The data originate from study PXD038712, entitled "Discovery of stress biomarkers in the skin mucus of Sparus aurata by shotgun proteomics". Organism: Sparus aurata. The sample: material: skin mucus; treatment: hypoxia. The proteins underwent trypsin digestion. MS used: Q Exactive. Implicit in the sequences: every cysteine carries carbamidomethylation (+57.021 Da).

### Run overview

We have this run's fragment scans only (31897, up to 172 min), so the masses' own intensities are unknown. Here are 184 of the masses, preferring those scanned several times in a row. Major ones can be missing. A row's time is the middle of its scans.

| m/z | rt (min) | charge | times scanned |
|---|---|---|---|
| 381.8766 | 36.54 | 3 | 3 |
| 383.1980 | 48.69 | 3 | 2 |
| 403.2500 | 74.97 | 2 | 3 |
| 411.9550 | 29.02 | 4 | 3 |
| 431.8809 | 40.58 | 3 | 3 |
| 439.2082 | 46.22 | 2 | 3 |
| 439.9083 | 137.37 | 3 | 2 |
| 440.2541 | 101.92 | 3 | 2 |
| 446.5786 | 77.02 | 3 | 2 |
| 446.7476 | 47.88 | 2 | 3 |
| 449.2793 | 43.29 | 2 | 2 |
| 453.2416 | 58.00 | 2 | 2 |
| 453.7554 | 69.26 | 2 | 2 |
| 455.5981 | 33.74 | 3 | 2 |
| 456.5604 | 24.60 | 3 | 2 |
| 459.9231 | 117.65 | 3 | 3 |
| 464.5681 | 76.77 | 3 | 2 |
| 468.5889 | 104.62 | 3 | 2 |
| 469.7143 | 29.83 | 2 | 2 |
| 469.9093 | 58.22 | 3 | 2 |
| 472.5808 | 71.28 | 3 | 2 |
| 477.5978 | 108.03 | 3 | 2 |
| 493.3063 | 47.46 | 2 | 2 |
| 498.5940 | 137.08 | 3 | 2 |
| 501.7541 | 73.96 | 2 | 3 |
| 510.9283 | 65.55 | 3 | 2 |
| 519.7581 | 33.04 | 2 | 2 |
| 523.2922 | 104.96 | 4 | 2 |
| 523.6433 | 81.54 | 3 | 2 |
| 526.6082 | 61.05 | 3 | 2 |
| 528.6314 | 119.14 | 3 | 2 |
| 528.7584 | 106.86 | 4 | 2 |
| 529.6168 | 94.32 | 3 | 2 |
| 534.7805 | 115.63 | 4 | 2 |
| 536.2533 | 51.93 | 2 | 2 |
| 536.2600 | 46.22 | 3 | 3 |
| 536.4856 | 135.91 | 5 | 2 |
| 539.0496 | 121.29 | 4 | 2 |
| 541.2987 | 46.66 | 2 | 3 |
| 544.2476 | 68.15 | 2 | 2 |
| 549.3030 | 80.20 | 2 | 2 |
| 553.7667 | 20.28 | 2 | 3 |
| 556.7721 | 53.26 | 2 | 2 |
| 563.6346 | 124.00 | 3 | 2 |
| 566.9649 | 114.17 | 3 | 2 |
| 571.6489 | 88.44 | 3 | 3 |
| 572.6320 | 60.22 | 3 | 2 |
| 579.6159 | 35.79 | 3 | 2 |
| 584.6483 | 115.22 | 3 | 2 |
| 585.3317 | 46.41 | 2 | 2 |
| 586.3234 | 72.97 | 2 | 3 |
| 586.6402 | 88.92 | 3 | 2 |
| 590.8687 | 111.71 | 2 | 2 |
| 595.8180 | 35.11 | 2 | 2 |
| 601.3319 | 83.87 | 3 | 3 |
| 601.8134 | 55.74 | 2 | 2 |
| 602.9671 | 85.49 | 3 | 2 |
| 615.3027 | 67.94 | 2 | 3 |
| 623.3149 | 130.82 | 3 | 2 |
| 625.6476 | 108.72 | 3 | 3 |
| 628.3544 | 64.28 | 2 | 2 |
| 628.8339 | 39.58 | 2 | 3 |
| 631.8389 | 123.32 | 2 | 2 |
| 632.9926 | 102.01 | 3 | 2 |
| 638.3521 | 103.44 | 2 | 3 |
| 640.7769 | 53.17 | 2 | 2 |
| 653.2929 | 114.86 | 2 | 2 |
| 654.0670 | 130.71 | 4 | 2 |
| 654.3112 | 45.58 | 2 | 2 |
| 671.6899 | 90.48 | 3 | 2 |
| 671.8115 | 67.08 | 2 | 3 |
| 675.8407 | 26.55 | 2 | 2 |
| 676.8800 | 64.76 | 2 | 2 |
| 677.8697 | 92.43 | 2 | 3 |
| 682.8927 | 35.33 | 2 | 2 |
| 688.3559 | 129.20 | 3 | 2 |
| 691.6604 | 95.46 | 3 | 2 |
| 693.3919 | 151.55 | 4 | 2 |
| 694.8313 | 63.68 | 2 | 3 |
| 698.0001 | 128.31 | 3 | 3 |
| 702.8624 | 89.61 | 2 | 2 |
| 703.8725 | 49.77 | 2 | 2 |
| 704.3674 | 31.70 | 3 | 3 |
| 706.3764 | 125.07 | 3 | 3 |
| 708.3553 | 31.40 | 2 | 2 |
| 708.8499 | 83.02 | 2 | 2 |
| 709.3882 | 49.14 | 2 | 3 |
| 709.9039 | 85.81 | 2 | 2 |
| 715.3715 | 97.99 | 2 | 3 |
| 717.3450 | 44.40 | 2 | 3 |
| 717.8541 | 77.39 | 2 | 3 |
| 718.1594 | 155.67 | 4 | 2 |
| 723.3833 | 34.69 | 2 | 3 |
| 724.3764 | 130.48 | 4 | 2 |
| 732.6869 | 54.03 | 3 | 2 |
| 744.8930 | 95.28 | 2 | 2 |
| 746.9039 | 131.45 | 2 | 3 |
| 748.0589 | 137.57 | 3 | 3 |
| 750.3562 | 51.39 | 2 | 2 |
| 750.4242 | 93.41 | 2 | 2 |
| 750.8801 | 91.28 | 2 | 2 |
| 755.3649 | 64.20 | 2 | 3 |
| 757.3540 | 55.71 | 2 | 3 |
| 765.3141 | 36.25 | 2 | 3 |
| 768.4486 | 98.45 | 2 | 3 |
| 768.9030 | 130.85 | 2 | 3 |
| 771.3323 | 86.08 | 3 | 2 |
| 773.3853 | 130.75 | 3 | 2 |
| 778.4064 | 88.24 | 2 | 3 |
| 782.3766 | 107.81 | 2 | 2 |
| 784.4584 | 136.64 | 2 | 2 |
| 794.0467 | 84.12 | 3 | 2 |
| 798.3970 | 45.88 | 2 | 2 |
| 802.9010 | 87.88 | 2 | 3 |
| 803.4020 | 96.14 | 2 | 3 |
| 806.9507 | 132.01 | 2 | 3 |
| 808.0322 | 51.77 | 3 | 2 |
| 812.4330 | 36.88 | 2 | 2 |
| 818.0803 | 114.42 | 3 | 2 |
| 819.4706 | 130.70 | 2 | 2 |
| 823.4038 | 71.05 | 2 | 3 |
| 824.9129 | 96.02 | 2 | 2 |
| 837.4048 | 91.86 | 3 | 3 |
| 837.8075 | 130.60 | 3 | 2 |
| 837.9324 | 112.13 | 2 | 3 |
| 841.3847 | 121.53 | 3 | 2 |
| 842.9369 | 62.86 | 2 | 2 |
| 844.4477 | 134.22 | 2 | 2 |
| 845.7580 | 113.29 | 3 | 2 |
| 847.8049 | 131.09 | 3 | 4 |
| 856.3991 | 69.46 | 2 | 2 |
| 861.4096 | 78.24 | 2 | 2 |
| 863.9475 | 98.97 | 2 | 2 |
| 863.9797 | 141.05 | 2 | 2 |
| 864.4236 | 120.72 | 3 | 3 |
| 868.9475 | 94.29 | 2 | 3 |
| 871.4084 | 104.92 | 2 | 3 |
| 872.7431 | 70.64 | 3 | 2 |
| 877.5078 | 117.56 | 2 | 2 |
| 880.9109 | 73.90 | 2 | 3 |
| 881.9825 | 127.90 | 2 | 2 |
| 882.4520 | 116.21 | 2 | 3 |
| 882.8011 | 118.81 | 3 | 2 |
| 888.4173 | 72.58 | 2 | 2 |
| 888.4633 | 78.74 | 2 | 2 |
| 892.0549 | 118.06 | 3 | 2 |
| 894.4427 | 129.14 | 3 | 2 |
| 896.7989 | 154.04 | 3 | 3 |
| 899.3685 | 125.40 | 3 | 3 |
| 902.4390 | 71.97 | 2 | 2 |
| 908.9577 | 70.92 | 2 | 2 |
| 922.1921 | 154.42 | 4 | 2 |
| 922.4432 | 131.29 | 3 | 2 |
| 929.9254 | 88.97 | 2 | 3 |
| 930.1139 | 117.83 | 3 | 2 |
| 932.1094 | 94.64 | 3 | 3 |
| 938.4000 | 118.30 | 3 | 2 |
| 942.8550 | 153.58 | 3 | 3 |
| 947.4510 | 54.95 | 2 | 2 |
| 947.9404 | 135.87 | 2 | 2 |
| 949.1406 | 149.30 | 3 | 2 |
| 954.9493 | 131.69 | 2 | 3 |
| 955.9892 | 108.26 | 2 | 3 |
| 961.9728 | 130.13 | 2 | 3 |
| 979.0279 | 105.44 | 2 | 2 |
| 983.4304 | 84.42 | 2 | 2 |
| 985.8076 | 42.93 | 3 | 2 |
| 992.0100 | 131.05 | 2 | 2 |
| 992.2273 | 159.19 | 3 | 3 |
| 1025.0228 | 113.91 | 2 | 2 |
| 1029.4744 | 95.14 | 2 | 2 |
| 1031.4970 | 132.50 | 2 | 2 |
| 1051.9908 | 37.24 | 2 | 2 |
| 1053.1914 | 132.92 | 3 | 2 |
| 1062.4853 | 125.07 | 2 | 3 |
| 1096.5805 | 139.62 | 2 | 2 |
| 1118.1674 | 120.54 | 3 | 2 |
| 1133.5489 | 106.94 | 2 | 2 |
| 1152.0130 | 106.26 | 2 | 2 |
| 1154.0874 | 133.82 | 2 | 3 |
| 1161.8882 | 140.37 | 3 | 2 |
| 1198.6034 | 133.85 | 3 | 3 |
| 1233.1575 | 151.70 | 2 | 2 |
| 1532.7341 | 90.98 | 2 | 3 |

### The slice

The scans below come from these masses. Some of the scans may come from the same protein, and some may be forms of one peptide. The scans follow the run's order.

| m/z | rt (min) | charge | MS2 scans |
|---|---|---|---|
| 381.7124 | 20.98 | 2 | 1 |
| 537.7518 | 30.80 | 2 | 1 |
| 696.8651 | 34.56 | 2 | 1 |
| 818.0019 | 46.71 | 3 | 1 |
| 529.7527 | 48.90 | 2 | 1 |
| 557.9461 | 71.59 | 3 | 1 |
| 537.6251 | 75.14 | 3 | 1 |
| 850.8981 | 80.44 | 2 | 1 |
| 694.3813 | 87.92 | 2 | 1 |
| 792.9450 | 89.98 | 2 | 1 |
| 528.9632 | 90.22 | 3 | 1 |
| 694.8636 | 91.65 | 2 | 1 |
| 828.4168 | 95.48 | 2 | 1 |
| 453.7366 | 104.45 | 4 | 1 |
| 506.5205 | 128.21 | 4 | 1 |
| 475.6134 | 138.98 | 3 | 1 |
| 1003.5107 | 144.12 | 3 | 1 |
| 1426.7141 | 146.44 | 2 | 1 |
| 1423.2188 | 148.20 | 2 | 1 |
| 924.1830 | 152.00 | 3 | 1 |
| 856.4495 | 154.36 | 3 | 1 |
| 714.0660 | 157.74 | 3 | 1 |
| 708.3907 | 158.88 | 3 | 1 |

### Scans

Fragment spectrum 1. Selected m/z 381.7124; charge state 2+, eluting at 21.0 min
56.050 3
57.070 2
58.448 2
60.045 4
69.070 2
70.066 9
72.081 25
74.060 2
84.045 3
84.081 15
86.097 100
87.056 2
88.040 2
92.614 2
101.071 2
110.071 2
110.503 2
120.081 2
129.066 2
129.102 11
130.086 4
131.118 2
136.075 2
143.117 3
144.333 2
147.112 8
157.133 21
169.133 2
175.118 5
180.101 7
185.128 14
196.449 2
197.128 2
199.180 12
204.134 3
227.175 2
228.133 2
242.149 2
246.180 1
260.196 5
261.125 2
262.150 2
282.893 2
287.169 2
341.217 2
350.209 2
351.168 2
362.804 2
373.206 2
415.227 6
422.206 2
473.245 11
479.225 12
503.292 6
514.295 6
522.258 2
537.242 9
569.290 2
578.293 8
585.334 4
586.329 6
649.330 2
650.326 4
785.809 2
Fragment matches: 147.112 (y1 +K), 204.134 (y2 +G), 351.168 (y3 +M(ox)), 422.206 (y4 +A), 479.225 (y5 +G), 578.293 (y6 +V), 649.330 (y7 +A), 185.128 (b2 +LA), 341.217 (b4 +VG), 129.102 (y1-H2O), 130.086 (y1-NH3), 287.169 (y3-CH4SO), 415.227 (y5-CH4SO), 514.295 (y6-CH4SO), 585.334 (y7-CH4SO), 157.133 (a2), 101.071 (GA-CO internal), 129.066 (GA internal), 228.133 (AVG internal), 72.081 (imm. V), 84.081 (imm. K-NH3), 86.097 (imm. L/I)
Putative peptide: LAVGAM(ox)GK - 99%

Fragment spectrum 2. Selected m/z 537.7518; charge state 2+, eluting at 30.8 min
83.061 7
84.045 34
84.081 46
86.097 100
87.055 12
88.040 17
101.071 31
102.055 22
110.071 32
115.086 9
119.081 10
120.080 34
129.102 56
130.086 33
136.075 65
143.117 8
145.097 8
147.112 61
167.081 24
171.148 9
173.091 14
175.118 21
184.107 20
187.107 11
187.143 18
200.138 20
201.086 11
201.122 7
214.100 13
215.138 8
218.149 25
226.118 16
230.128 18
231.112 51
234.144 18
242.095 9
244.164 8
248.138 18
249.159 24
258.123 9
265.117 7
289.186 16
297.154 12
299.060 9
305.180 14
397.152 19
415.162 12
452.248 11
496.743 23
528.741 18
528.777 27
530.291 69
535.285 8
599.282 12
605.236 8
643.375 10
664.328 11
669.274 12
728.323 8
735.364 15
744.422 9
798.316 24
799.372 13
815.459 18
Fragment matches: 147.112 (y1 +K), 218.149 (y2 +A), 289.186 (y3 +A), 452.248 (y4 +Y), 599.282 (y5 +M(ox)), 728.323 (y6 +E), 129.102 (y1-H2O), 130.086 (y1-NH3), 200.138 (y2-H2O), 201.122 (y2-NH3), 535.285 (y5-CH4SO), 664.328 (y6-CH4SO), 735.364 (y7-CH4SO), 258.123 (b2-H2O), 605.236 (b5-H2O), 101.071 (a1), 248.138 (a2), 528.741 (p-H2O 2+), 84.045 (imm. E-H2O), 84.081 (imm. K-NH3), 102.055 (imm. E), 120.080 (imm. F), 136.075 (imm. Y)
Putative peptide: QFAEM(ox)YAAK - 99%

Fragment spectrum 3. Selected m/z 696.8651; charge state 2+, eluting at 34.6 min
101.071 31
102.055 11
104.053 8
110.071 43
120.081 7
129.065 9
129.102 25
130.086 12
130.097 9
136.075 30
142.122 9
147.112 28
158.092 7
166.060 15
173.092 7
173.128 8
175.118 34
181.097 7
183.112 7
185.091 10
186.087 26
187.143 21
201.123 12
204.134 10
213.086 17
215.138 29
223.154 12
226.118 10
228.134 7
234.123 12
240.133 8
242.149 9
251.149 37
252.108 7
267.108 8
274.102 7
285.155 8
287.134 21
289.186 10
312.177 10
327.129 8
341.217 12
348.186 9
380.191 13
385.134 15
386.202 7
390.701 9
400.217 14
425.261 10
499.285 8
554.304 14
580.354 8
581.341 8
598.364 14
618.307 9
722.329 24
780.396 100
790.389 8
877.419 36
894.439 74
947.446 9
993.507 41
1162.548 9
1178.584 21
Fragment matches: 175.118 (y1 +R), 312.177 (y2 +H), 425.261 (y3 +L), 554.304 (y4 +E), 780.396 (y6 +PE), 390.701 (y6 2+), 894.439 (y7 +N), 993.507 (y8 +V), 1178.584 (y10 +GQ), 215.138 (b2 +LT), 400.217 (b4 +GQ), 499.285 (b5 +V), 158.092 (y1-NH3), 877.419 (y7-NH3), 187.143 (a2), 186.087 (GQ internal), 223.154 (LH-CO internal), 228.134 (QV internal), 251.149 (LH internal), 285.155 (GQV internal), 287.134 (TGQ internal), 380.191 (ELH internal), 386.202 (TGQV internal), 101.071 (imm. Q), 102.055 (imm. E), 110.071 (imm. H)
Putative peptide: LTGQVNPEELHR - 99%

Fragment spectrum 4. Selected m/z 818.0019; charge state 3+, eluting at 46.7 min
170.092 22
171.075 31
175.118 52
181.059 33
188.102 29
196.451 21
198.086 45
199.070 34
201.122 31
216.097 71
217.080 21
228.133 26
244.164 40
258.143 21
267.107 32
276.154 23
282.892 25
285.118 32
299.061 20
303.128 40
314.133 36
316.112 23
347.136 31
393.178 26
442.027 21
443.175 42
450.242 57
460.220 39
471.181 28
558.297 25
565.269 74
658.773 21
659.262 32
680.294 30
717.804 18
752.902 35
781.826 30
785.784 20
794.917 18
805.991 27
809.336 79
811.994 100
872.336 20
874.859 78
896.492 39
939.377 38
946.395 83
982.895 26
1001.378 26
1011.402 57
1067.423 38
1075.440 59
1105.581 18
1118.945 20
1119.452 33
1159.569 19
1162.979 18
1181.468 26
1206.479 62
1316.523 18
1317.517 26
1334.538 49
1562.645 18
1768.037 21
Fragment matches: 175.118 (y1 +R), 450.242 (y3 +QF), 565.269 (y4 +D), 680.294 (y5 +D), 809.336 (y6 +E), 946.395 (y7 +H), 1075.440 (y8 +E), 1206.479 (y9 +M), 1334.538 (y10 +Q), 1562.645 (y12 +EV), 781.826 (y12 2+), 874.859 (y14 2+ +GE), 939.377 (y15 2+ +E), 982.895 (y16 2+ +S), 1011.402 (y17 2+ +G), 1118.945 (y19 2+ +SQ), 216.097 (b2 +QS), 303.128 (b3 +S), 1316.523 (y10-H2O), 1317.517 (y10-NH3), 658.773 (y10-H2O 2+), 659.262 (y10-NH3 2+), 198.086 (b2-H2O), 199.070 (b2-NH3), 285.118 (b3-H2O), 471.181 (b5-NH3), 872.336 (b9-H2O), 1001.378 (b10-H2O), 188.102 (a2), 811.994 (p-H2O 3+), 217.080 (SE internal), 228.133 (VQ internal), 267.107 (EH internal), 316.112 (EGE internal), 1119.452 (y19 2+ 13C)
Putative peptide: QSSQGSEGEEVQMEHEDDQFR - 99%

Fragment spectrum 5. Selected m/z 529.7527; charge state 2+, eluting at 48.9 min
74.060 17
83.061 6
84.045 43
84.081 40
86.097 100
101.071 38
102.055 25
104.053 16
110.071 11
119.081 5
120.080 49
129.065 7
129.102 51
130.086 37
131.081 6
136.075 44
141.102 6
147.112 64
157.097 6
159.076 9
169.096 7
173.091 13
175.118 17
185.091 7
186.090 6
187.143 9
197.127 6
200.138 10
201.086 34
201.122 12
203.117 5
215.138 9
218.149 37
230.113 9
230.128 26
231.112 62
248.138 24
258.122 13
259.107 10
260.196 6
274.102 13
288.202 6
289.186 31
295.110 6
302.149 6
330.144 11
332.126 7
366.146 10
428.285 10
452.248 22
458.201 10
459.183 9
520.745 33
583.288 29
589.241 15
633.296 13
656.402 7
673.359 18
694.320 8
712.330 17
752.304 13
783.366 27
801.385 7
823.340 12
Compared with scan 2, this peptide measures about 16.00 Da lighter. Shared peaks include scan 2's y1, y2, y3 and y4. Shifted by that mass: that scan's y5 to 583.288, y6 to 712.330.
Fragment matches: 147.112 (y1 +K), 218.149 (y2 +A), 289.186 (y3 +A), 452.248 (y4 +Y), 583.288 (y5 +M), 712.330 (y6 +E), 783.366 (y7 +A), 129.102 (y1-H2O), 130.086 (y1-NH3), 200.138 (y2-H2O), 201.122 (y2-NH3), 694.320 (y6-H2O), 258.122 (b2-H2O), 259.107 (b2-NH3), 330.144 (b3-NH3), 458.201 (b4-H2O), 459.183 (b4-NH3), 589.241 (b5-H2O), 752.304 (b6-H2O), 823.340 (b7-H2O), 101.071 (a1), 248.138 (a2), 520.745 (p-H2O 2+), 173.091 (AE-CO internal), 201.086 (AE internal), 295.110 (MY internal), 332.126 (AEM internal), 366.146 (MYA internal), 84.045 (imm. E-H2O), 84.081 (imm. K-NH3), 102.055 (imm. E), 104.053 (imm. M), 120.080 (imm. F), 136.075 (imm. Y)
Putative peptide: QFAEMYAAK - 99%

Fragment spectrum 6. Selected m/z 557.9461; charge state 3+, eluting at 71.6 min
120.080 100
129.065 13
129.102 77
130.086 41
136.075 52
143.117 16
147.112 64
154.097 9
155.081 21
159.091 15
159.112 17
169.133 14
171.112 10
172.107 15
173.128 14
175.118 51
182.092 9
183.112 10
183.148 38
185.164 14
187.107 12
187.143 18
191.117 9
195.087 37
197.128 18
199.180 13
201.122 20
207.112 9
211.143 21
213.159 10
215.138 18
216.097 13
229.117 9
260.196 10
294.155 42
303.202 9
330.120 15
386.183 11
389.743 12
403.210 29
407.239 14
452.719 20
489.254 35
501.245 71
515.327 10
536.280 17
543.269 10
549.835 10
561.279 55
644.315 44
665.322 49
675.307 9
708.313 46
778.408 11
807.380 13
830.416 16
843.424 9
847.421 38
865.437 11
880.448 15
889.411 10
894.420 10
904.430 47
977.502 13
Fragment matches: 175.118 (y1 +R), 403.210 (y3 +PM), 561.279 (y5 +GT), 708.313 (y6 +M(ox)), 807.380 (y7 +V), 894.420 (y8 +S), 195.087 (b2 +GH), 294.155 (b3 +V), 407.239 (b4 +I), 536.280 (b5 +E), 665.322 (b6 +E), 778.408 (b7 +I), 865.437 (b8 +S), 386.183 (y3-NH3), 543.269 (y5-H2O), 644.315 (y6-CH4SO), 830.416 (y8-CH4SO), 847.421 (b8-H2O)
Putative peptide: GHVIEEISVM(ox)GTPMR - 99%

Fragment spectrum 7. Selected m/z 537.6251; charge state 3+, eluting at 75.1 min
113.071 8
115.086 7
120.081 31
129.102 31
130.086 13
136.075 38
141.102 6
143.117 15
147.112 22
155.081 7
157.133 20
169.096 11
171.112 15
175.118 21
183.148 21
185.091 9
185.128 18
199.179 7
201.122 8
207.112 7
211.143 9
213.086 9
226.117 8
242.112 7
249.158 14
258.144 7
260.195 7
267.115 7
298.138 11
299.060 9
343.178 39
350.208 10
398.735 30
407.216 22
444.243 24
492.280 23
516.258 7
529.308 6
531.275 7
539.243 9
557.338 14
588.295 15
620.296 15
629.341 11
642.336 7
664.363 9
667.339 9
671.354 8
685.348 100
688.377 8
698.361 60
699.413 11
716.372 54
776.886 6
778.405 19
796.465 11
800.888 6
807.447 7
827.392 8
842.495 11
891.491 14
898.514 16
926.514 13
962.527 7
Fragment matches: 147.112 (y1 +K), 444.243 (y4 +PAE), 531.275 (y5 +S), 588.295 (y6 +G), 685.348 (y7 +P), 343.178 (y7 2+), 516.258 (b4), 629.341 (b5 +L), 716.372 (b6 +S), 407.216 (b7 2+ +P), 926.514 (b8 +L), 129.102 (y1-H2O), 130.086 (y1-NH3), 258.144 (y2-H2O), 667.339 (y7-H2O), 698.361 (b6-H2O), 688.377 (a6), 898.514 (a8), 242.112 (PGS internal), 298.138 (PAE internal), 539.243 (PGSPAE internal)
Putative peptide: IRDMLSPLPGSPAEK - 99%
Looks chimeric with: LALNTAPFTK/2 at m/z 538.31, with 185.128 (b2), 492.280 (y4), 664.363 (y6), 778.405 (y7), 891.491 (y8), 962.527 (y9)

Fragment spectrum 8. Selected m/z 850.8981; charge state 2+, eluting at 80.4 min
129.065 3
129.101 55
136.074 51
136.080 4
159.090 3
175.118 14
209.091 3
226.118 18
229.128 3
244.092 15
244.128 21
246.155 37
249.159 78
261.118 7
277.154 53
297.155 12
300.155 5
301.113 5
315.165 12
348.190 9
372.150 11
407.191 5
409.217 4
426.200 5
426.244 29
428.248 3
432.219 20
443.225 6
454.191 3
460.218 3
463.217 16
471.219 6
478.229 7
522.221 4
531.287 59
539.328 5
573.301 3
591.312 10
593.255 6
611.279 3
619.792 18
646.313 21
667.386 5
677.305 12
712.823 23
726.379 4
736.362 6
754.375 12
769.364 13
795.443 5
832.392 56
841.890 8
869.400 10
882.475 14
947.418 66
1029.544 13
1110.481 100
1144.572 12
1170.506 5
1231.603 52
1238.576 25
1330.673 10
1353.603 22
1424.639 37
Fragment matches: 175.118 (y1 +R), 246.155 (y2 +A), 432.219 (y4 +GE), 531.287 (y5 +V), 646.313 (y6 +D), 832.392 (y7 +W), 947.418 (y8 +D), 1110.481 (y9 +Y), 1238.576 (y10 +K), 619.792 (y10 2+), 1353.603 (y11 +D), 677.305 (y11 2+), 1424.639 (y12 +A), 712.823 (y12 2+), 769.364 (y13 2+ +L), 277.154 (b2 +YL), 348.190 (b3 +A), 463.217 (b4 +D), 591.312 (b5 +K), 754.375 (b6 +Y), 869.400 (b7 +D), 1170.506 (b9 +WD), 229.128 (y2-NH3), 611.279 (y10-NH3 2+), 573.301 (b5-H2O), 736.362 (b6-H2O), 426.200 (b7-H2O 2+), 249.159 (a2), 726.379 (a6), 841.890 (p-H2O 2+), 244.128 (DK internal), 300.155 (LAD internal), 315.165 (ADK internal), 407.191 (DKY internal), 428.248 (LADK internal), 478.229 (ADKY internal), 522.221 (DKYD internal), 136.074 (imm. Y), 159.090 (imm. W)
Putative peptide: YLADKYDWDVGEAR - 99%

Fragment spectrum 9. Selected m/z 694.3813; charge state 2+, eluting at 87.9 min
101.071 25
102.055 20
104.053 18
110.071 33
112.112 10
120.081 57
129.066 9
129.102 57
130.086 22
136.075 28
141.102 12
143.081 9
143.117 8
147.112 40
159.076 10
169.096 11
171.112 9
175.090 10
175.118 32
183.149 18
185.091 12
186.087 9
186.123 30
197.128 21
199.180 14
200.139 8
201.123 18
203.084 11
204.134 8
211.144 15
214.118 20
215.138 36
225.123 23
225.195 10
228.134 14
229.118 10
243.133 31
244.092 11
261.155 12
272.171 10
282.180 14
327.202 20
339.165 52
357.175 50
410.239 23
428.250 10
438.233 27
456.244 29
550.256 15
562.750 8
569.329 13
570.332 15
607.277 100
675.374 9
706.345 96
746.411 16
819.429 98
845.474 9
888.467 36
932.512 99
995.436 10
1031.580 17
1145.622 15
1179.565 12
Fragment matches: 175.118 (y1 +R), 550.256 (y5), 607.277 (y6 +G), 706.345 (y7 +V), 819.429 (y8 +L), 932.512 (y9 +L), 1031.580 (y10 +V), 1145.622 (y11 +N), 243.133 (b2 +EL), 357.175 (b3 +N), 456.244 (b4 +V), 569.329 (b5 +L), 225.123 (b2-H2O), 339.165 (b3-H2O), 438.233 (b4-H2O), 102.055 (a1), 215.138 (a2), 428.250 (a4), 186.123 (NV-CO internal), 200.139 (LN-CO internal), 214.118 (NV internal), 228.134 (LN internal), 327.202 (LNV internal)
Putative peptide: ELNVLLVGSNSSR - 99%

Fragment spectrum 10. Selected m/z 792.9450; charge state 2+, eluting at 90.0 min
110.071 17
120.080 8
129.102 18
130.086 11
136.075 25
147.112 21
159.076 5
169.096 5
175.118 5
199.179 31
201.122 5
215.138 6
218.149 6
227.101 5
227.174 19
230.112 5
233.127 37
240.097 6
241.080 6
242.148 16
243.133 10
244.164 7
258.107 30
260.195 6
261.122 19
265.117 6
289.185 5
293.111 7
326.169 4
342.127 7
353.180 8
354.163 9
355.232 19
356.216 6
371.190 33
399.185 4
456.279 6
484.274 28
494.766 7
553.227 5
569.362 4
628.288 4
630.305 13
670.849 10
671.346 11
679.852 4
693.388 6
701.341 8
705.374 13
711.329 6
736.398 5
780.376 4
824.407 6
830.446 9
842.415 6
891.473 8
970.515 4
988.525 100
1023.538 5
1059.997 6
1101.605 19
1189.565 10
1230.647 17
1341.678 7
Fragment matches: 147.112 (y1 +K), 260.195 (y2 +L), 693.388 (y7), 830.446 (y8 +H), 1101.605 (y11 +GTL), 1230.647 (y12 +E), 679.852 (y13 2+ +Q), 736.398 (y14 2+ +L), 227.174 (b2 +LL), 355.232 (b3 +Q), 484.274 (b4 +E), 129.102 (y1-H2O), 130.086 (y1-NH3), 1341.678 (y13-NH3), 670.849 (y13-H2O 2+), 199.179 (a2), 456.279 (a4), 242.148 (GAL internal), 353.180 (LQE-H2O internal), 371.190 (LQE internal), 110.071 (imm. H), 120.080 (imm. F), 671.346 (y13-H2O 2+ 13C)
Putative peptide: LLQEGTLHFTGGALK - 99%

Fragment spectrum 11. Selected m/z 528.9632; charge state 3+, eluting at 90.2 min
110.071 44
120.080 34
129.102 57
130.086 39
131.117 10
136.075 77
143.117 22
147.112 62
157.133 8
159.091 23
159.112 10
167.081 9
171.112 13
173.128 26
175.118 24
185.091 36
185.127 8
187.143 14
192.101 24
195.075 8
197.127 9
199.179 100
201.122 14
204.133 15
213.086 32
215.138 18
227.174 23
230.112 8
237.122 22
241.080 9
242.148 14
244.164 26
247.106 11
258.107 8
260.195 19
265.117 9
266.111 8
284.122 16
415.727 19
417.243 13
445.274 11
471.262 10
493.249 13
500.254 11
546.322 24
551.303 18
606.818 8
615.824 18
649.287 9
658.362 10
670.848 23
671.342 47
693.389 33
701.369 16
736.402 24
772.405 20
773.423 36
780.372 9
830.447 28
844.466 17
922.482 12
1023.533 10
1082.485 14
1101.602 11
The same neutral mass as scan 10, in a different charge state and at about the same time. Recurring here: that scan's b2, y1, y2, y7, y8 and y11.
Fragment matches: 147.112 (y1 +K), 260.195 (y2 +L), 445.274 (y5 +GGA), 546.322 (y6 +T), 693.389 (y7 +F), 830.447 (y8 +H), 415.727 (y8 2+), 1101.602 (y11 +GTL), 551.303 (y11 2+), 615.824 (y12 2+ +E), 227.174 (b2 +LL), 129.102 (y1-H2O), 130.086 (y1-NH3), 606.818 (y12-H2O 2+), 670.848 (y13-H2O 2+), 671.342 (y13-NH3 2+), 199.179 (a2), 157.133 (AL-CO internal), 185.127 (AL internal), 187.143 (TL-CO internal), 197.127 (TL-H2O internal), 215.138 (TL internal), 230.112 (QE-CO internal), 242.148 (LQ internal), 258.107 (QE internal), 110.071 (imm. H), 120.080 (imm. F)
Putative peptide: LLQEGTLHFTGGALK - 99%

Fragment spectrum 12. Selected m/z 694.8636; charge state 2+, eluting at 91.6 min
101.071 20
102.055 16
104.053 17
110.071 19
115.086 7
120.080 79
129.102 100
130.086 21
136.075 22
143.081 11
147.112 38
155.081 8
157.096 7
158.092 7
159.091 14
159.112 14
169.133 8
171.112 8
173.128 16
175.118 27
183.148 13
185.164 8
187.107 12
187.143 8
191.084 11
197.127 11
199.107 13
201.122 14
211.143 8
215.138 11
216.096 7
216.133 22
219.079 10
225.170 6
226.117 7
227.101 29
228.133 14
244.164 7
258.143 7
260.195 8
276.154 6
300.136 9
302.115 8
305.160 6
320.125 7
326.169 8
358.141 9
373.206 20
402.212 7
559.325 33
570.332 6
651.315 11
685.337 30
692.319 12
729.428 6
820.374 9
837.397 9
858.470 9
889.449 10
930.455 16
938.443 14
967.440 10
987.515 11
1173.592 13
Fragment matches: 147.112 (y1 +K), 260.195 (y2 +L), 559.325 (y5 +PMA), 729.428 (y7 +AV), 858.470 (y8 +E), 987.515 (y9 +E), 1173.592 (y10 +W), 216.133 (b2 +SK), 402.212 (b3 +W), 129.102 (y1-H2O), 130.086 (y1-NH3), 199.107 (b2-NH3), 300.136 (PMA internal), 102.055 (imm. E), 104.053 (imm. M), 159.091 (imm. W)
Putative peptide: SKWEEAVPMALK - 99%

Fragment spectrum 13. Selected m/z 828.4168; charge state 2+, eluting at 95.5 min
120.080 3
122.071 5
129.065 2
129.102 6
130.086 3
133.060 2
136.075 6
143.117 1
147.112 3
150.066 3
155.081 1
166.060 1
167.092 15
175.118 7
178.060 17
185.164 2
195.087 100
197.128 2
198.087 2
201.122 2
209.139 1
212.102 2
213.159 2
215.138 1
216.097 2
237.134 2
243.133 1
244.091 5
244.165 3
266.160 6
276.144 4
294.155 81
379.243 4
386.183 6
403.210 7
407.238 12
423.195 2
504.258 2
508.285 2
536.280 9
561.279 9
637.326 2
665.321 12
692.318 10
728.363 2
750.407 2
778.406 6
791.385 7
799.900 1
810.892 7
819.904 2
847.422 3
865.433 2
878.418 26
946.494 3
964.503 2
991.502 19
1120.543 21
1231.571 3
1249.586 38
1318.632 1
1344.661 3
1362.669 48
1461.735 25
Relative to scan 6, the neutral mass is about 16.00 Da lighter. Recurring here: scan 6's b4, b5, b6, b7, b8, y1, y3 and y5. Shifted by that mass: that scan's y6 to 692.318, y7 to 791.385, y8 to 878.418.
Fragment matches: 175.118 (y1 +R), 403.210 (y3 +PM), 504.258 (y4 +T), 561.279 (y5 +G), 692.318 (y6 +M), 791.385 (y7 +V), 878.418 (y8 +S), 991.502 (y9 +I), 1120.543 (y10 +E), 1249.586 (y11 +E), 1362.669 (y12 +I), 1461.735 (y13 +V), 799.900 (y14 2+ +H), 195.087 (b2 +GH), 294.155 (b3 +V), 407.238 (b4 +I), 536.280 (b5 +E), 665.321 (b6 +E), 778.406 (b7 +I), 865.433 (b8 +S), 964.503 (b9 +V), 386.183 (y3-NH3), 1231.571 (y11-H2O), 1344.661 (y12-H2O), 276.144 (b3-H2O), 847.422 (b8-H2O), 946.494 (b9-H2O), 167.092 (a2), 266.160 (a3), 379.243 (a4), 508.285 (a5), 637.326 (a6), 750.407 (a7), 819.904 (p-NH3 2+), 185.164 (VI-CO internal), 201.122 (IS internal), 209.139 (HV-CO internal), 213.159 (VI internal), 215.138 (IE-CO internal), 237.134 (HV internal), 243.133 (IE internal)
Putative peptide: GHVIEEISVMGTPMR - 99%

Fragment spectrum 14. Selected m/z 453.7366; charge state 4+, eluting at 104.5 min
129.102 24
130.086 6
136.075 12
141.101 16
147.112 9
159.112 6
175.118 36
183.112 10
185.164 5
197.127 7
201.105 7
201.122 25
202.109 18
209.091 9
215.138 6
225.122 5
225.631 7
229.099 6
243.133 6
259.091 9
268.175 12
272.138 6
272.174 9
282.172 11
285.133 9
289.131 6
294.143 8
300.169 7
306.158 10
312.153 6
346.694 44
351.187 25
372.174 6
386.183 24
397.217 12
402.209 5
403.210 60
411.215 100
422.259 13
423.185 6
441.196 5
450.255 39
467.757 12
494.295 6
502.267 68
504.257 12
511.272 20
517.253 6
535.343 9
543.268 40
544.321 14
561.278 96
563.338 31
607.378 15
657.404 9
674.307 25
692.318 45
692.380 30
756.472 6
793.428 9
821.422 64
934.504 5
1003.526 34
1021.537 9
Relative to scan 13, this peptide measures about 156.10 Da heavier. Shared peaks include that scan's y1, y3, y4, y5 and y6. Shifted by that mass: that scan's b2 to 351.187 (b3 here), b3 to 450.255 (b4 here), b4 to 563.338 (b5 here), b5 to 692.380 (b6 here), b6 to 821.422 (b7 here).
Fragment matches: 175.118 (y1 +R), 306.158 (y2 +M), 403.210 (y3 +P), 202.109 (y3 2+), 504.257 (y4 +T), 561.278 (y5 +G), 692.318 (y6 +M), 351.187 (b3 +RGH), 450.255 (b4 +V), 225.631 (b4 2+), 563.338 (b5 +I), 282.172 (b5 2+), 692.380 (b6 +E), 346.694 (b6 2+), 821.422 (b7 +E), 411.215 (b7 2+), 934.504 (b8 +I), 467.757 (b8 2+), 1021.537 (b9 +S), 511.272 (b9 2+), 289.131 (y2-NH3), 386.183 (y3-NH3), 543.268 (y5-H2O), 272.138 (y5-H2O 2+), 674.307 (y6-H2O), 402.209 (b7-H2O 2+), 1003.526 (b9-H2O), 502.267 (b9-H2O 2+), 422.259 (a4), 535.343 (a5), 793.428 (a7), 183.112 (IS-H2O internal), 201.105 (PM-CO internal), 201.122 (IS internal), 215.138 (IE-CO internal), 225.122 (IE-H2O internal), 229.099 (PM internal), 243.133 (IE internal), 259.091 (EE internal), 372.174 (IEE internal)
Putative peptide: RGHVIEEISVMGTPMR - 99%

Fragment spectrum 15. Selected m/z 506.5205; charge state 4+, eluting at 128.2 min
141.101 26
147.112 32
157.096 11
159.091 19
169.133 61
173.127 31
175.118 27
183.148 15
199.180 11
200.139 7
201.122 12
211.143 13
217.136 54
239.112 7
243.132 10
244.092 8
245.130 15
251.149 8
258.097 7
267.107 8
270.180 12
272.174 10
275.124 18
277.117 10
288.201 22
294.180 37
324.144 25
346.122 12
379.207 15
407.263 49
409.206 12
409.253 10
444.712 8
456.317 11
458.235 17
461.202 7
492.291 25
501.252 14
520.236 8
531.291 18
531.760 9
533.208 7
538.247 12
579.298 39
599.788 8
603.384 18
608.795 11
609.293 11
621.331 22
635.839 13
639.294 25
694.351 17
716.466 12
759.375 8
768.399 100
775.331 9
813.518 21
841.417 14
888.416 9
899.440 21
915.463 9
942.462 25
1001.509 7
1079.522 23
Fragment matches: 147.112 (y1 +K), 294.180 (y2 +F), 409.206 (y3 +D), 538.247 (y4 +E), 639.294 (y5 +T), 157.096 (b2 +GV), 270.180 (b3 +I), 915.463 (b8), 458.235 (b8 2+), 579.298 (b10 2+ +IE), 635.839 (b11 2+ +L), 520.236 (y4-H2O)
Putative peptide: GVILHEEHIELLTEDFK as its M+1 isotope - 99%

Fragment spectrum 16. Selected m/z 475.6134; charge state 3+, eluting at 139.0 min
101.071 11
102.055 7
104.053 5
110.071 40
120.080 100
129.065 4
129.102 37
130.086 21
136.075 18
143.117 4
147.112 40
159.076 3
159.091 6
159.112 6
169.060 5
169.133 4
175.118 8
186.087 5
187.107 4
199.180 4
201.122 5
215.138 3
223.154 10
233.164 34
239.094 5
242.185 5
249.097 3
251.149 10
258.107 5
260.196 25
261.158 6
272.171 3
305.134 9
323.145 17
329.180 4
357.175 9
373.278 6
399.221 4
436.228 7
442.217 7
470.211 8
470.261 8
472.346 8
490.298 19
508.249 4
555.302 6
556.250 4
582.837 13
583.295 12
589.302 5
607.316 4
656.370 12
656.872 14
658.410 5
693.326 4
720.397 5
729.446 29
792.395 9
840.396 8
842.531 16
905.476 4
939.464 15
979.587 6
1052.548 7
Fragment matches: 147.112 (y1 +K), 260.196 (y2 +L), 373.278 (y3 +I), 472.346 (y4 +V), 658.410 (y6 +AD), 729.446 (y7 +A), 842.531 (y8 +I), 979.587 (y9 +H), 490.298 (y9 2+), 582.837 (y11 2+ +GQ), 656.370 (y12 2+ +F), 261.158 (b2 +LF), 583.295 (b5 +GQH), 1052.548 (b10), 129.102 (y1-H2O), 130.086 (y1-NH3), 242.185 (y2-H2O), 233.164 (a2), 555.302 (a5), 186.087 (GQ internal), 223.154 (HI-CO internal), 251.149 (HI internal), 258.107 (AAD internal), 323.145 (GQH internal), 357.175 (AADV internal), 399.221 (ADVI internal), 436.228 (GQHI internal), 470.211 (FGQH internal), 101.071 (imm. Q), 110.071 (imm. H), 120.080 (imm. F), 656.872 (y12 2+ 13C)
Putative peptide: LFGQHIAADVILK - 99%

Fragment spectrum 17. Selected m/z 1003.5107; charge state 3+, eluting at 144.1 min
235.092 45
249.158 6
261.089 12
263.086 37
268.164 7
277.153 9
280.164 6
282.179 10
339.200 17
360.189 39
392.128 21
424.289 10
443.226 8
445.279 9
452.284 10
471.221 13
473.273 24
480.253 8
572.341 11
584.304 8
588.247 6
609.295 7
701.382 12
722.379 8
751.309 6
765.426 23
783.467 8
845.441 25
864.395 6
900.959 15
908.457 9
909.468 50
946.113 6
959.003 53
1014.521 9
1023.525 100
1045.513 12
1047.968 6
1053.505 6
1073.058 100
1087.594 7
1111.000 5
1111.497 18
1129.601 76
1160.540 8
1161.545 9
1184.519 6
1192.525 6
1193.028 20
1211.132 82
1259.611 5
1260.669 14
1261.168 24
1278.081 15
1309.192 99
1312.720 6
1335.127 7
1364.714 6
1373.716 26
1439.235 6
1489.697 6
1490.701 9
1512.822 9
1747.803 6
Fragment matches: 765.426 (y15 2+), 845.441 (y16 2+ +C), 909.468 (y17 2+ +Q), 959.003 (y18 2+ +V), 1023.525 (y19 2+ +E), 1073.058 (y20 2+ +V), 1129.601 (y21 2+ +L), 1211.132 (y22 2+ +Y), 1260.669 (y23 2+ +V), 1309.192 (y24 2+ +P), 1373.716 (y25 2+ +E), 1439.235 (y26 2+ +M), 263.086 (b2 +MM), 392.128 (b3 +E), 588.247 (b5 +PV), 751.309 (b6 +Y), 864.395 (b7 +L), 1087.594 (y10-NH3), 1512.822 (y15-NH3), 900.959 (y17-NH3 2+), 1014.521 (y19-H2O 2+), 1364.714 (y25-H2O 2+), 235.092 (a2), 249.158 (YL-CO internal), 261.089 (ME internal), 277.153 (YL internal), 360.189 (PVY internal), 473.273 (PVYL internal), 572.341 (PVYLV internal), 701.382 (PVYLVE internal), 1261.168 (y23 2+ 13C)
Putative peptide: MMEPVYLVEVQCPASAVGGIYGVLNRR - 90%

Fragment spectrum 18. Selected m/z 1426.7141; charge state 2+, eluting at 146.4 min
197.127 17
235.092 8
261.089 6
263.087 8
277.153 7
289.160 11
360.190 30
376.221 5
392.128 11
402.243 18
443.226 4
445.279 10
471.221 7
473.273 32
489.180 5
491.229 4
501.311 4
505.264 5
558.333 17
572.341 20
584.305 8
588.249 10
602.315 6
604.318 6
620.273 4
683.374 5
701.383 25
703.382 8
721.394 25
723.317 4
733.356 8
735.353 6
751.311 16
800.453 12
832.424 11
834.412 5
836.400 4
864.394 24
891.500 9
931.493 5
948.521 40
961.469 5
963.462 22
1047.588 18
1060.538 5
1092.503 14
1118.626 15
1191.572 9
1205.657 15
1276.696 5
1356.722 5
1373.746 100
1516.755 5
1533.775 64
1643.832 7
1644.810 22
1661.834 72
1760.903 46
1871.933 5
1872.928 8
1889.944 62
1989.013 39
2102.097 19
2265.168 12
Against scan 17, the neutral mass is about 156.10 Da lighter. Shared peaks include that scan's b2, b3, b5, b6 and b7.
Fragment matches: 289.160 (y2 +NR), 402.243 (y3 +L), 501.311 (y4 +V), 558.333 (y5 +G), 721.394 (y6 +Y), 891.500 (y8 +GI), 948.521 (y9 +G), 1047.588 (y10 +V), 1118.626 (y11 +A), 1205.657 (y12 +S), 1276.696 (y13 +A), 1373.746 (y14 +P), 1533.775 (y15 +C), 1661.834 (y16 +Q), 1760.903 (y17 +V), 1889.944 (y18 +E), 1989.013 (y19 +V), 2102.097 (y20 +L), 2265.168 (y21 +Y), 263.087 (b2 +MM), 392.128 (b3 +E), 489.180 (b4 +P), 588.249 (b5 +V), 751.311 (b6 +Y), 864.394 (b7 +L), 963.462 (b8 +V), 1092.503 (b9 +E), 1191.572 (b10 +V), 931.493 (y9-NH3), 1356.722 (y14-NH3), 1516.755 (y15-NH3), 1643.832 (y16-H2O), 1644.810 (y16-NH3), 1871.933 (y18-H2O), 1872.928 (y18-NH3), 235.092 (a2), 723.317 (a6), 836.400 (a7), 197.127 (PV internal), 261.089 (ME internal), 277.153 (YL internal), 360.190 (PVY internal), 376.221 (VYL internal), 473.273 (PVYL internal), 505.264 (YLVE internal), 572.341 (PVYLV internal), 701.383 (PVYLVE internal)
Putative peptide: MMEPVYLVEVQCPASAVGGIYGVLNR - 99%

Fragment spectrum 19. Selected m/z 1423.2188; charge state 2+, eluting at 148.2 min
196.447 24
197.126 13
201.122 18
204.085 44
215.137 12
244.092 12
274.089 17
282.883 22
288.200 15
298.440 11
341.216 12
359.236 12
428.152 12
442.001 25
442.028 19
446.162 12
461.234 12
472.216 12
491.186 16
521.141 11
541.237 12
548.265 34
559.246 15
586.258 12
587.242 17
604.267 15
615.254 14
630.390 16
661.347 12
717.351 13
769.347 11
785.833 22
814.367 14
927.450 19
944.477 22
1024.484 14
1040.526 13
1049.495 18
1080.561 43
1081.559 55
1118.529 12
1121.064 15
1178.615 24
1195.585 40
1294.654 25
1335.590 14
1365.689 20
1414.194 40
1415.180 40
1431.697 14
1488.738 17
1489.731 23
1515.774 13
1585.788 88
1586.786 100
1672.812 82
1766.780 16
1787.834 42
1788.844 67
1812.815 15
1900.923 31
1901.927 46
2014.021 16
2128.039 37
Fragment matches: 288.200 (y2 +LR), 359.236 (y3 +A), 630.390 (y6 +VTA), 1080.561 (y10), 1195.585 (y11 +D), 1294.654 (y12 +V), 1431.697 (y13 +H), 1488.738 (y14 +G), 1585.788 (y15 +P), 1672.812 (y16 +S), 1787.834 (y17 +D), 1900.923 (y18 +I), 2014.021 (y19 +L), 2128.039 (y20 +N), 1121.064 (y21 2+ +I), 491.186 (b5), 604.267 (b6 +L), 717.351 (b7 +I), 944.477 (b9 +NL), 586.258 (b6-H2O), 587.242 (b6-NH3), 814.367 (b8-NH3), 927.450 (b9-NH3), 1040.526 (b10-NH3), 1414.194 (p-NH3 2+), 201.122 (VT internal), 341.216 (LIN internal), 1081.559 (y10 13C), 1489.731 (y14 13C), 1586.786 (y15 13C), 1788.844 (y17 13C), 1901.927 (y18 13C)
Putative peptide: DGNGFLINLIDSPGHVDFSSEVTAALR as its M+1 isotope - 99%

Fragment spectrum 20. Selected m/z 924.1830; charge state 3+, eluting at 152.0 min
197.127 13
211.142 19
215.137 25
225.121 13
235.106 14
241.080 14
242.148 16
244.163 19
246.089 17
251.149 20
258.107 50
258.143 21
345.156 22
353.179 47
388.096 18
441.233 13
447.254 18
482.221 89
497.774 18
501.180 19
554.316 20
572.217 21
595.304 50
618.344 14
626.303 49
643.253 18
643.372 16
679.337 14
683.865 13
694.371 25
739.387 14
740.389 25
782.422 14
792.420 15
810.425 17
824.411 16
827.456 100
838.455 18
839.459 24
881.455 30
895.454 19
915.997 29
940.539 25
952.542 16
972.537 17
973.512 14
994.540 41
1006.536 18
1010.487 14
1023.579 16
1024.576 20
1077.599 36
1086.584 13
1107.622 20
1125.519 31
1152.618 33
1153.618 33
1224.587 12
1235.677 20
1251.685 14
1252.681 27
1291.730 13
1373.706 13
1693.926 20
Fragment matches: 447.254 (y4), 643.372 (y6 +PV), 827.456 (y8 +PS), 940.539 (y9 +L), 1077.599 (y10 +H), 1291.730 (y12 +TI), 810.425 (b7), 881.455 (b8 +A), 441.233 (b8 2+), 994.540 (b9 +L), 497.774 (b9 2+), 1107.622 (b10 +L), 554.316 (b10 2+), 1235.677 (b11 +Q), 618.344 (b11 2+), 683.865 (b12 2+ +M), 1693.926 (b15 +ITI), 915.997 (b16 2+ +H), 972.537 (b17 2+ +L), 258.143 (y2-NH3), 782.422 (b14-NH3 2+), 258.107 (AGE internal)
Putative peptide: RWLPAGEALLQMITIHLPSPVTAQK - 99%

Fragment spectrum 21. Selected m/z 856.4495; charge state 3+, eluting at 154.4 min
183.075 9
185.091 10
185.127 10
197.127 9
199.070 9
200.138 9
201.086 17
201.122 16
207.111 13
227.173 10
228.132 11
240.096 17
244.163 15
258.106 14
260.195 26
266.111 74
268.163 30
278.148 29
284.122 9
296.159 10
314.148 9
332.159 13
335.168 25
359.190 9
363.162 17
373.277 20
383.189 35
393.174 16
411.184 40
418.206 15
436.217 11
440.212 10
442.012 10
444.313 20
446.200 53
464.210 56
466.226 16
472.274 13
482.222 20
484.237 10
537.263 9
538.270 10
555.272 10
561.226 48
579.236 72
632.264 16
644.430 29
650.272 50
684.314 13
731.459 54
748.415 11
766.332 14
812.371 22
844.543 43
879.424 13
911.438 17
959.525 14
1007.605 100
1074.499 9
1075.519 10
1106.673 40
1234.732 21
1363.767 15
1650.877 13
Fragment matches: no ion series assigned
Putative peptide: no confident match

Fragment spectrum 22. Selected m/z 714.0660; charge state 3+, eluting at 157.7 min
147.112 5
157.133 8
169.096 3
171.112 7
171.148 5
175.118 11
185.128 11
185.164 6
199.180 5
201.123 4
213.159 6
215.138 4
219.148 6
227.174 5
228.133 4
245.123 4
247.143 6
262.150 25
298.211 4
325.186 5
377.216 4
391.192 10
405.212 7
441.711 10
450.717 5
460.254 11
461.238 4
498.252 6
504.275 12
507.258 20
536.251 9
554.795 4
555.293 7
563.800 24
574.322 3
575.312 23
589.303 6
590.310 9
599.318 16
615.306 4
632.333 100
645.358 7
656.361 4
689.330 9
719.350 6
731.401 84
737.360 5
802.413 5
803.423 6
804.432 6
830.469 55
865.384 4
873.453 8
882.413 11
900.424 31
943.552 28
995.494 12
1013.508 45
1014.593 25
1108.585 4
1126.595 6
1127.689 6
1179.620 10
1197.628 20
Fragment matches: 175.118 (y1 +R), 262.150 (y2 +S), 391.192 (y3 +E), 504.275 (y4 +L), 575.312 (y5 +A), 632.333 (y6 +G), 731.401 (y7 +V), 830.469 (y8 +V), 943.552 (y9 +I), 1014.593 (y10 +A), 325.186 (b3 +QPV), 737.360 (b7), 900.424 (b8 +Y), 1013.508 (b9 +L), 1126.595 (b10 +I), 1197.628 (b11 +A), 245.123 (y2-NH3), 615.306 (y6-NH3), 405.212 (b4-NH3), 536.251 (b5-NH3), 719.350 (b7-H2O), 882.413 (b8-H2O), 995.494 (b9-H2O), 1108.585 (b10-H2O), 1179.620 (b11-H2O), 157.133 (IA-CO internal), 185.128 (IA internal), 185.164 (IV-CO internal), 199.180 (LI-CO internal), 213.159 (IV internal), 227.174 (LI internal), 228.133 (VGA internal), 298.211 (LIA internal), 461.238 (PSYL internal), 574.322 (PSYLI internal), 645.358 (PSYLIA internal), 689.330 (PMPSYL internal)
Putative peptide: QPVPMPSYLIAIVVGALESR - 99%

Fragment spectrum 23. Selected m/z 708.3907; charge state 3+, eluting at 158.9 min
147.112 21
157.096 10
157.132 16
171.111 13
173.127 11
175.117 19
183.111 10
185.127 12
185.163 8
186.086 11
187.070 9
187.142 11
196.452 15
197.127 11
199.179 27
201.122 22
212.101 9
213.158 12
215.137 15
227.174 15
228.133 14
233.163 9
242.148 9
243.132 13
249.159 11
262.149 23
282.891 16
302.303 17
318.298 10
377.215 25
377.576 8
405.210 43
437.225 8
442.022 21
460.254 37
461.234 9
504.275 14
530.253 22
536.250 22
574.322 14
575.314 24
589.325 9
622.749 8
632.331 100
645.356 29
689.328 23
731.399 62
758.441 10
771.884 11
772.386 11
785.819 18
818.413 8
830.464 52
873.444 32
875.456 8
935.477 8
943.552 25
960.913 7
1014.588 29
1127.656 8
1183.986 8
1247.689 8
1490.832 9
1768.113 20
Compared with scan 22, the neutral mass is about 17.03 Da lighter. Shared peaks include scan 22's y2, y4, y5, y6, y7, y8, y9 and y10.
Fragment matches: 175.117 (y1 +R), 262.149 (y2 +S), 504.275 (y4 +LE), 575.314 (y5 +A), 632.331 (y6 +G), 731.399 (y7 +V), 830.464 (y8 +V), 943.552 (y9 +I), 1014.588 (y10 +A), 1490.832 (y14), 405.210 (b4), 536.250 (b5 +M), 377.215 (a4), 228.133 (VGA internal), 242.148 (GAL internal), 461.234 (PSYL internal), 574.322 (PSYLI internal), 645.356 (PSYLIA internal), 689.328 (PMPSYL internal)
Putative peptide: (pyro)-QPVPMPSYLIAIVVGALESR - 99%

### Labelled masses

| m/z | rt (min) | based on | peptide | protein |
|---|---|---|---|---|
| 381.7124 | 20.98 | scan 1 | LAVGAM(ox)GK | HSD17B10 |
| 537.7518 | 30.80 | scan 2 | QFAEM(ox)YAAK | EEF2 |
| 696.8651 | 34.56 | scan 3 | LTGQVNPEELHR | blvra |
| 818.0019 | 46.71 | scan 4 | QSSQGSEGEEVQMEHEDDQFR | GTPase IMAP family member 8 (A0A671YYL3) |
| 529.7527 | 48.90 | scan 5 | QFAEMYAAK | EEF2 |
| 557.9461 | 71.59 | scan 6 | GHVIEEISVM(ox)GTPMR | EEF2 |
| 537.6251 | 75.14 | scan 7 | IRDMLSPLPGSPAEK | blvra |
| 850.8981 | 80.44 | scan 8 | YLADKYDWDVGEAR | EEF2 |
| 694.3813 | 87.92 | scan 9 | ELNVLLVGSNSSR | GTPase IMAP family member 8 (A0A671YYL3) |
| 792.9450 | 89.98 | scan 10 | LLQEGTLHFTGGALK | blvra |
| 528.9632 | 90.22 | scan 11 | LLQEGTLHFTGGALK | blvra |
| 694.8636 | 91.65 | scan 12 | SKWEEAVPMALK | LTA4H |
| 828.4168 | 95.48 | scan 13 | GHVIEEISVMGTPMR | EEF2 |
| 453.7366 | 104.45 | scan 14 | RGHVIEEISVMGTPMR | EEF2 |
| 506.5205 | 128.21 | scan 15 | GVILHEEHIELLTEDFK as its M+1 isotope | blvra |
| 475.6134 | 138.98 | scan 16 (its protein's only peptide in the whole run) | LFGQHIAADVILK | Torsin family 1 (A0A671WHY6) (rests on one peptide) |
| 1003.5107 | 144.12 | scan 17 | MMEPVYLVEVQCPASAVGGIYGVLNRR | EEF2 |
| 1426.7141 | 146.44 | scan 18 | MMEPVYLVEVQCPASAVGGIYGVLNR | EEF2 |
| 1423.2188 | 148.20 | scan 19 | DGNGFLINLIDSPGHVDFSSEVTAALR as its M+1 isotope | EEF2 |
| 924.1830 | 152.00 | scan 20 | RWLPAGEALLQMITIHLPSPVTAQK | EEF2 |
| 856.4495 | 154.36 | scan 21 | unassigned | - |
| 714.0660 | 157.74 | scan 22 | QPVPMPSYLIAIVVGALESR | LTA4H |
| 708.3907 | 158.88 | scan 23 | (pyro)-QPVPMPSYLIAIVVGALESR | LTA4H |

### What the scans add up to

- Scans 2, 5, 6, 8, 13, 14, 17, 18, 19 and 20: 8 peptides of Elongation factor 2 (EEF2, A0A671UK57). These scans cover residues 96-122, 229-237, 344-368, 636-649 and 742-784 of its 860 residues.
- Scans 3, 7, 10, 11 and 15: 4 peptides of Biliverdin reductase A (blvra, A0A671UCA6). These scans cover residues 17-31, 113-129, 139-153 and 257-268 of its 289 residues.
- Scans 4 and 9: 2 peptides of GTPase IMAP family member 8 (A0A671YYL3). These scans cover residues 23-35 and 505-525 of its 640 residues.
- Scans 12, 22 and 23: 2 peptides of Leukotriene A(4) hydrolase (LTA4H, A0A671UFN3). These scans cover residues 191-210 and 543-554 of its 615 residues.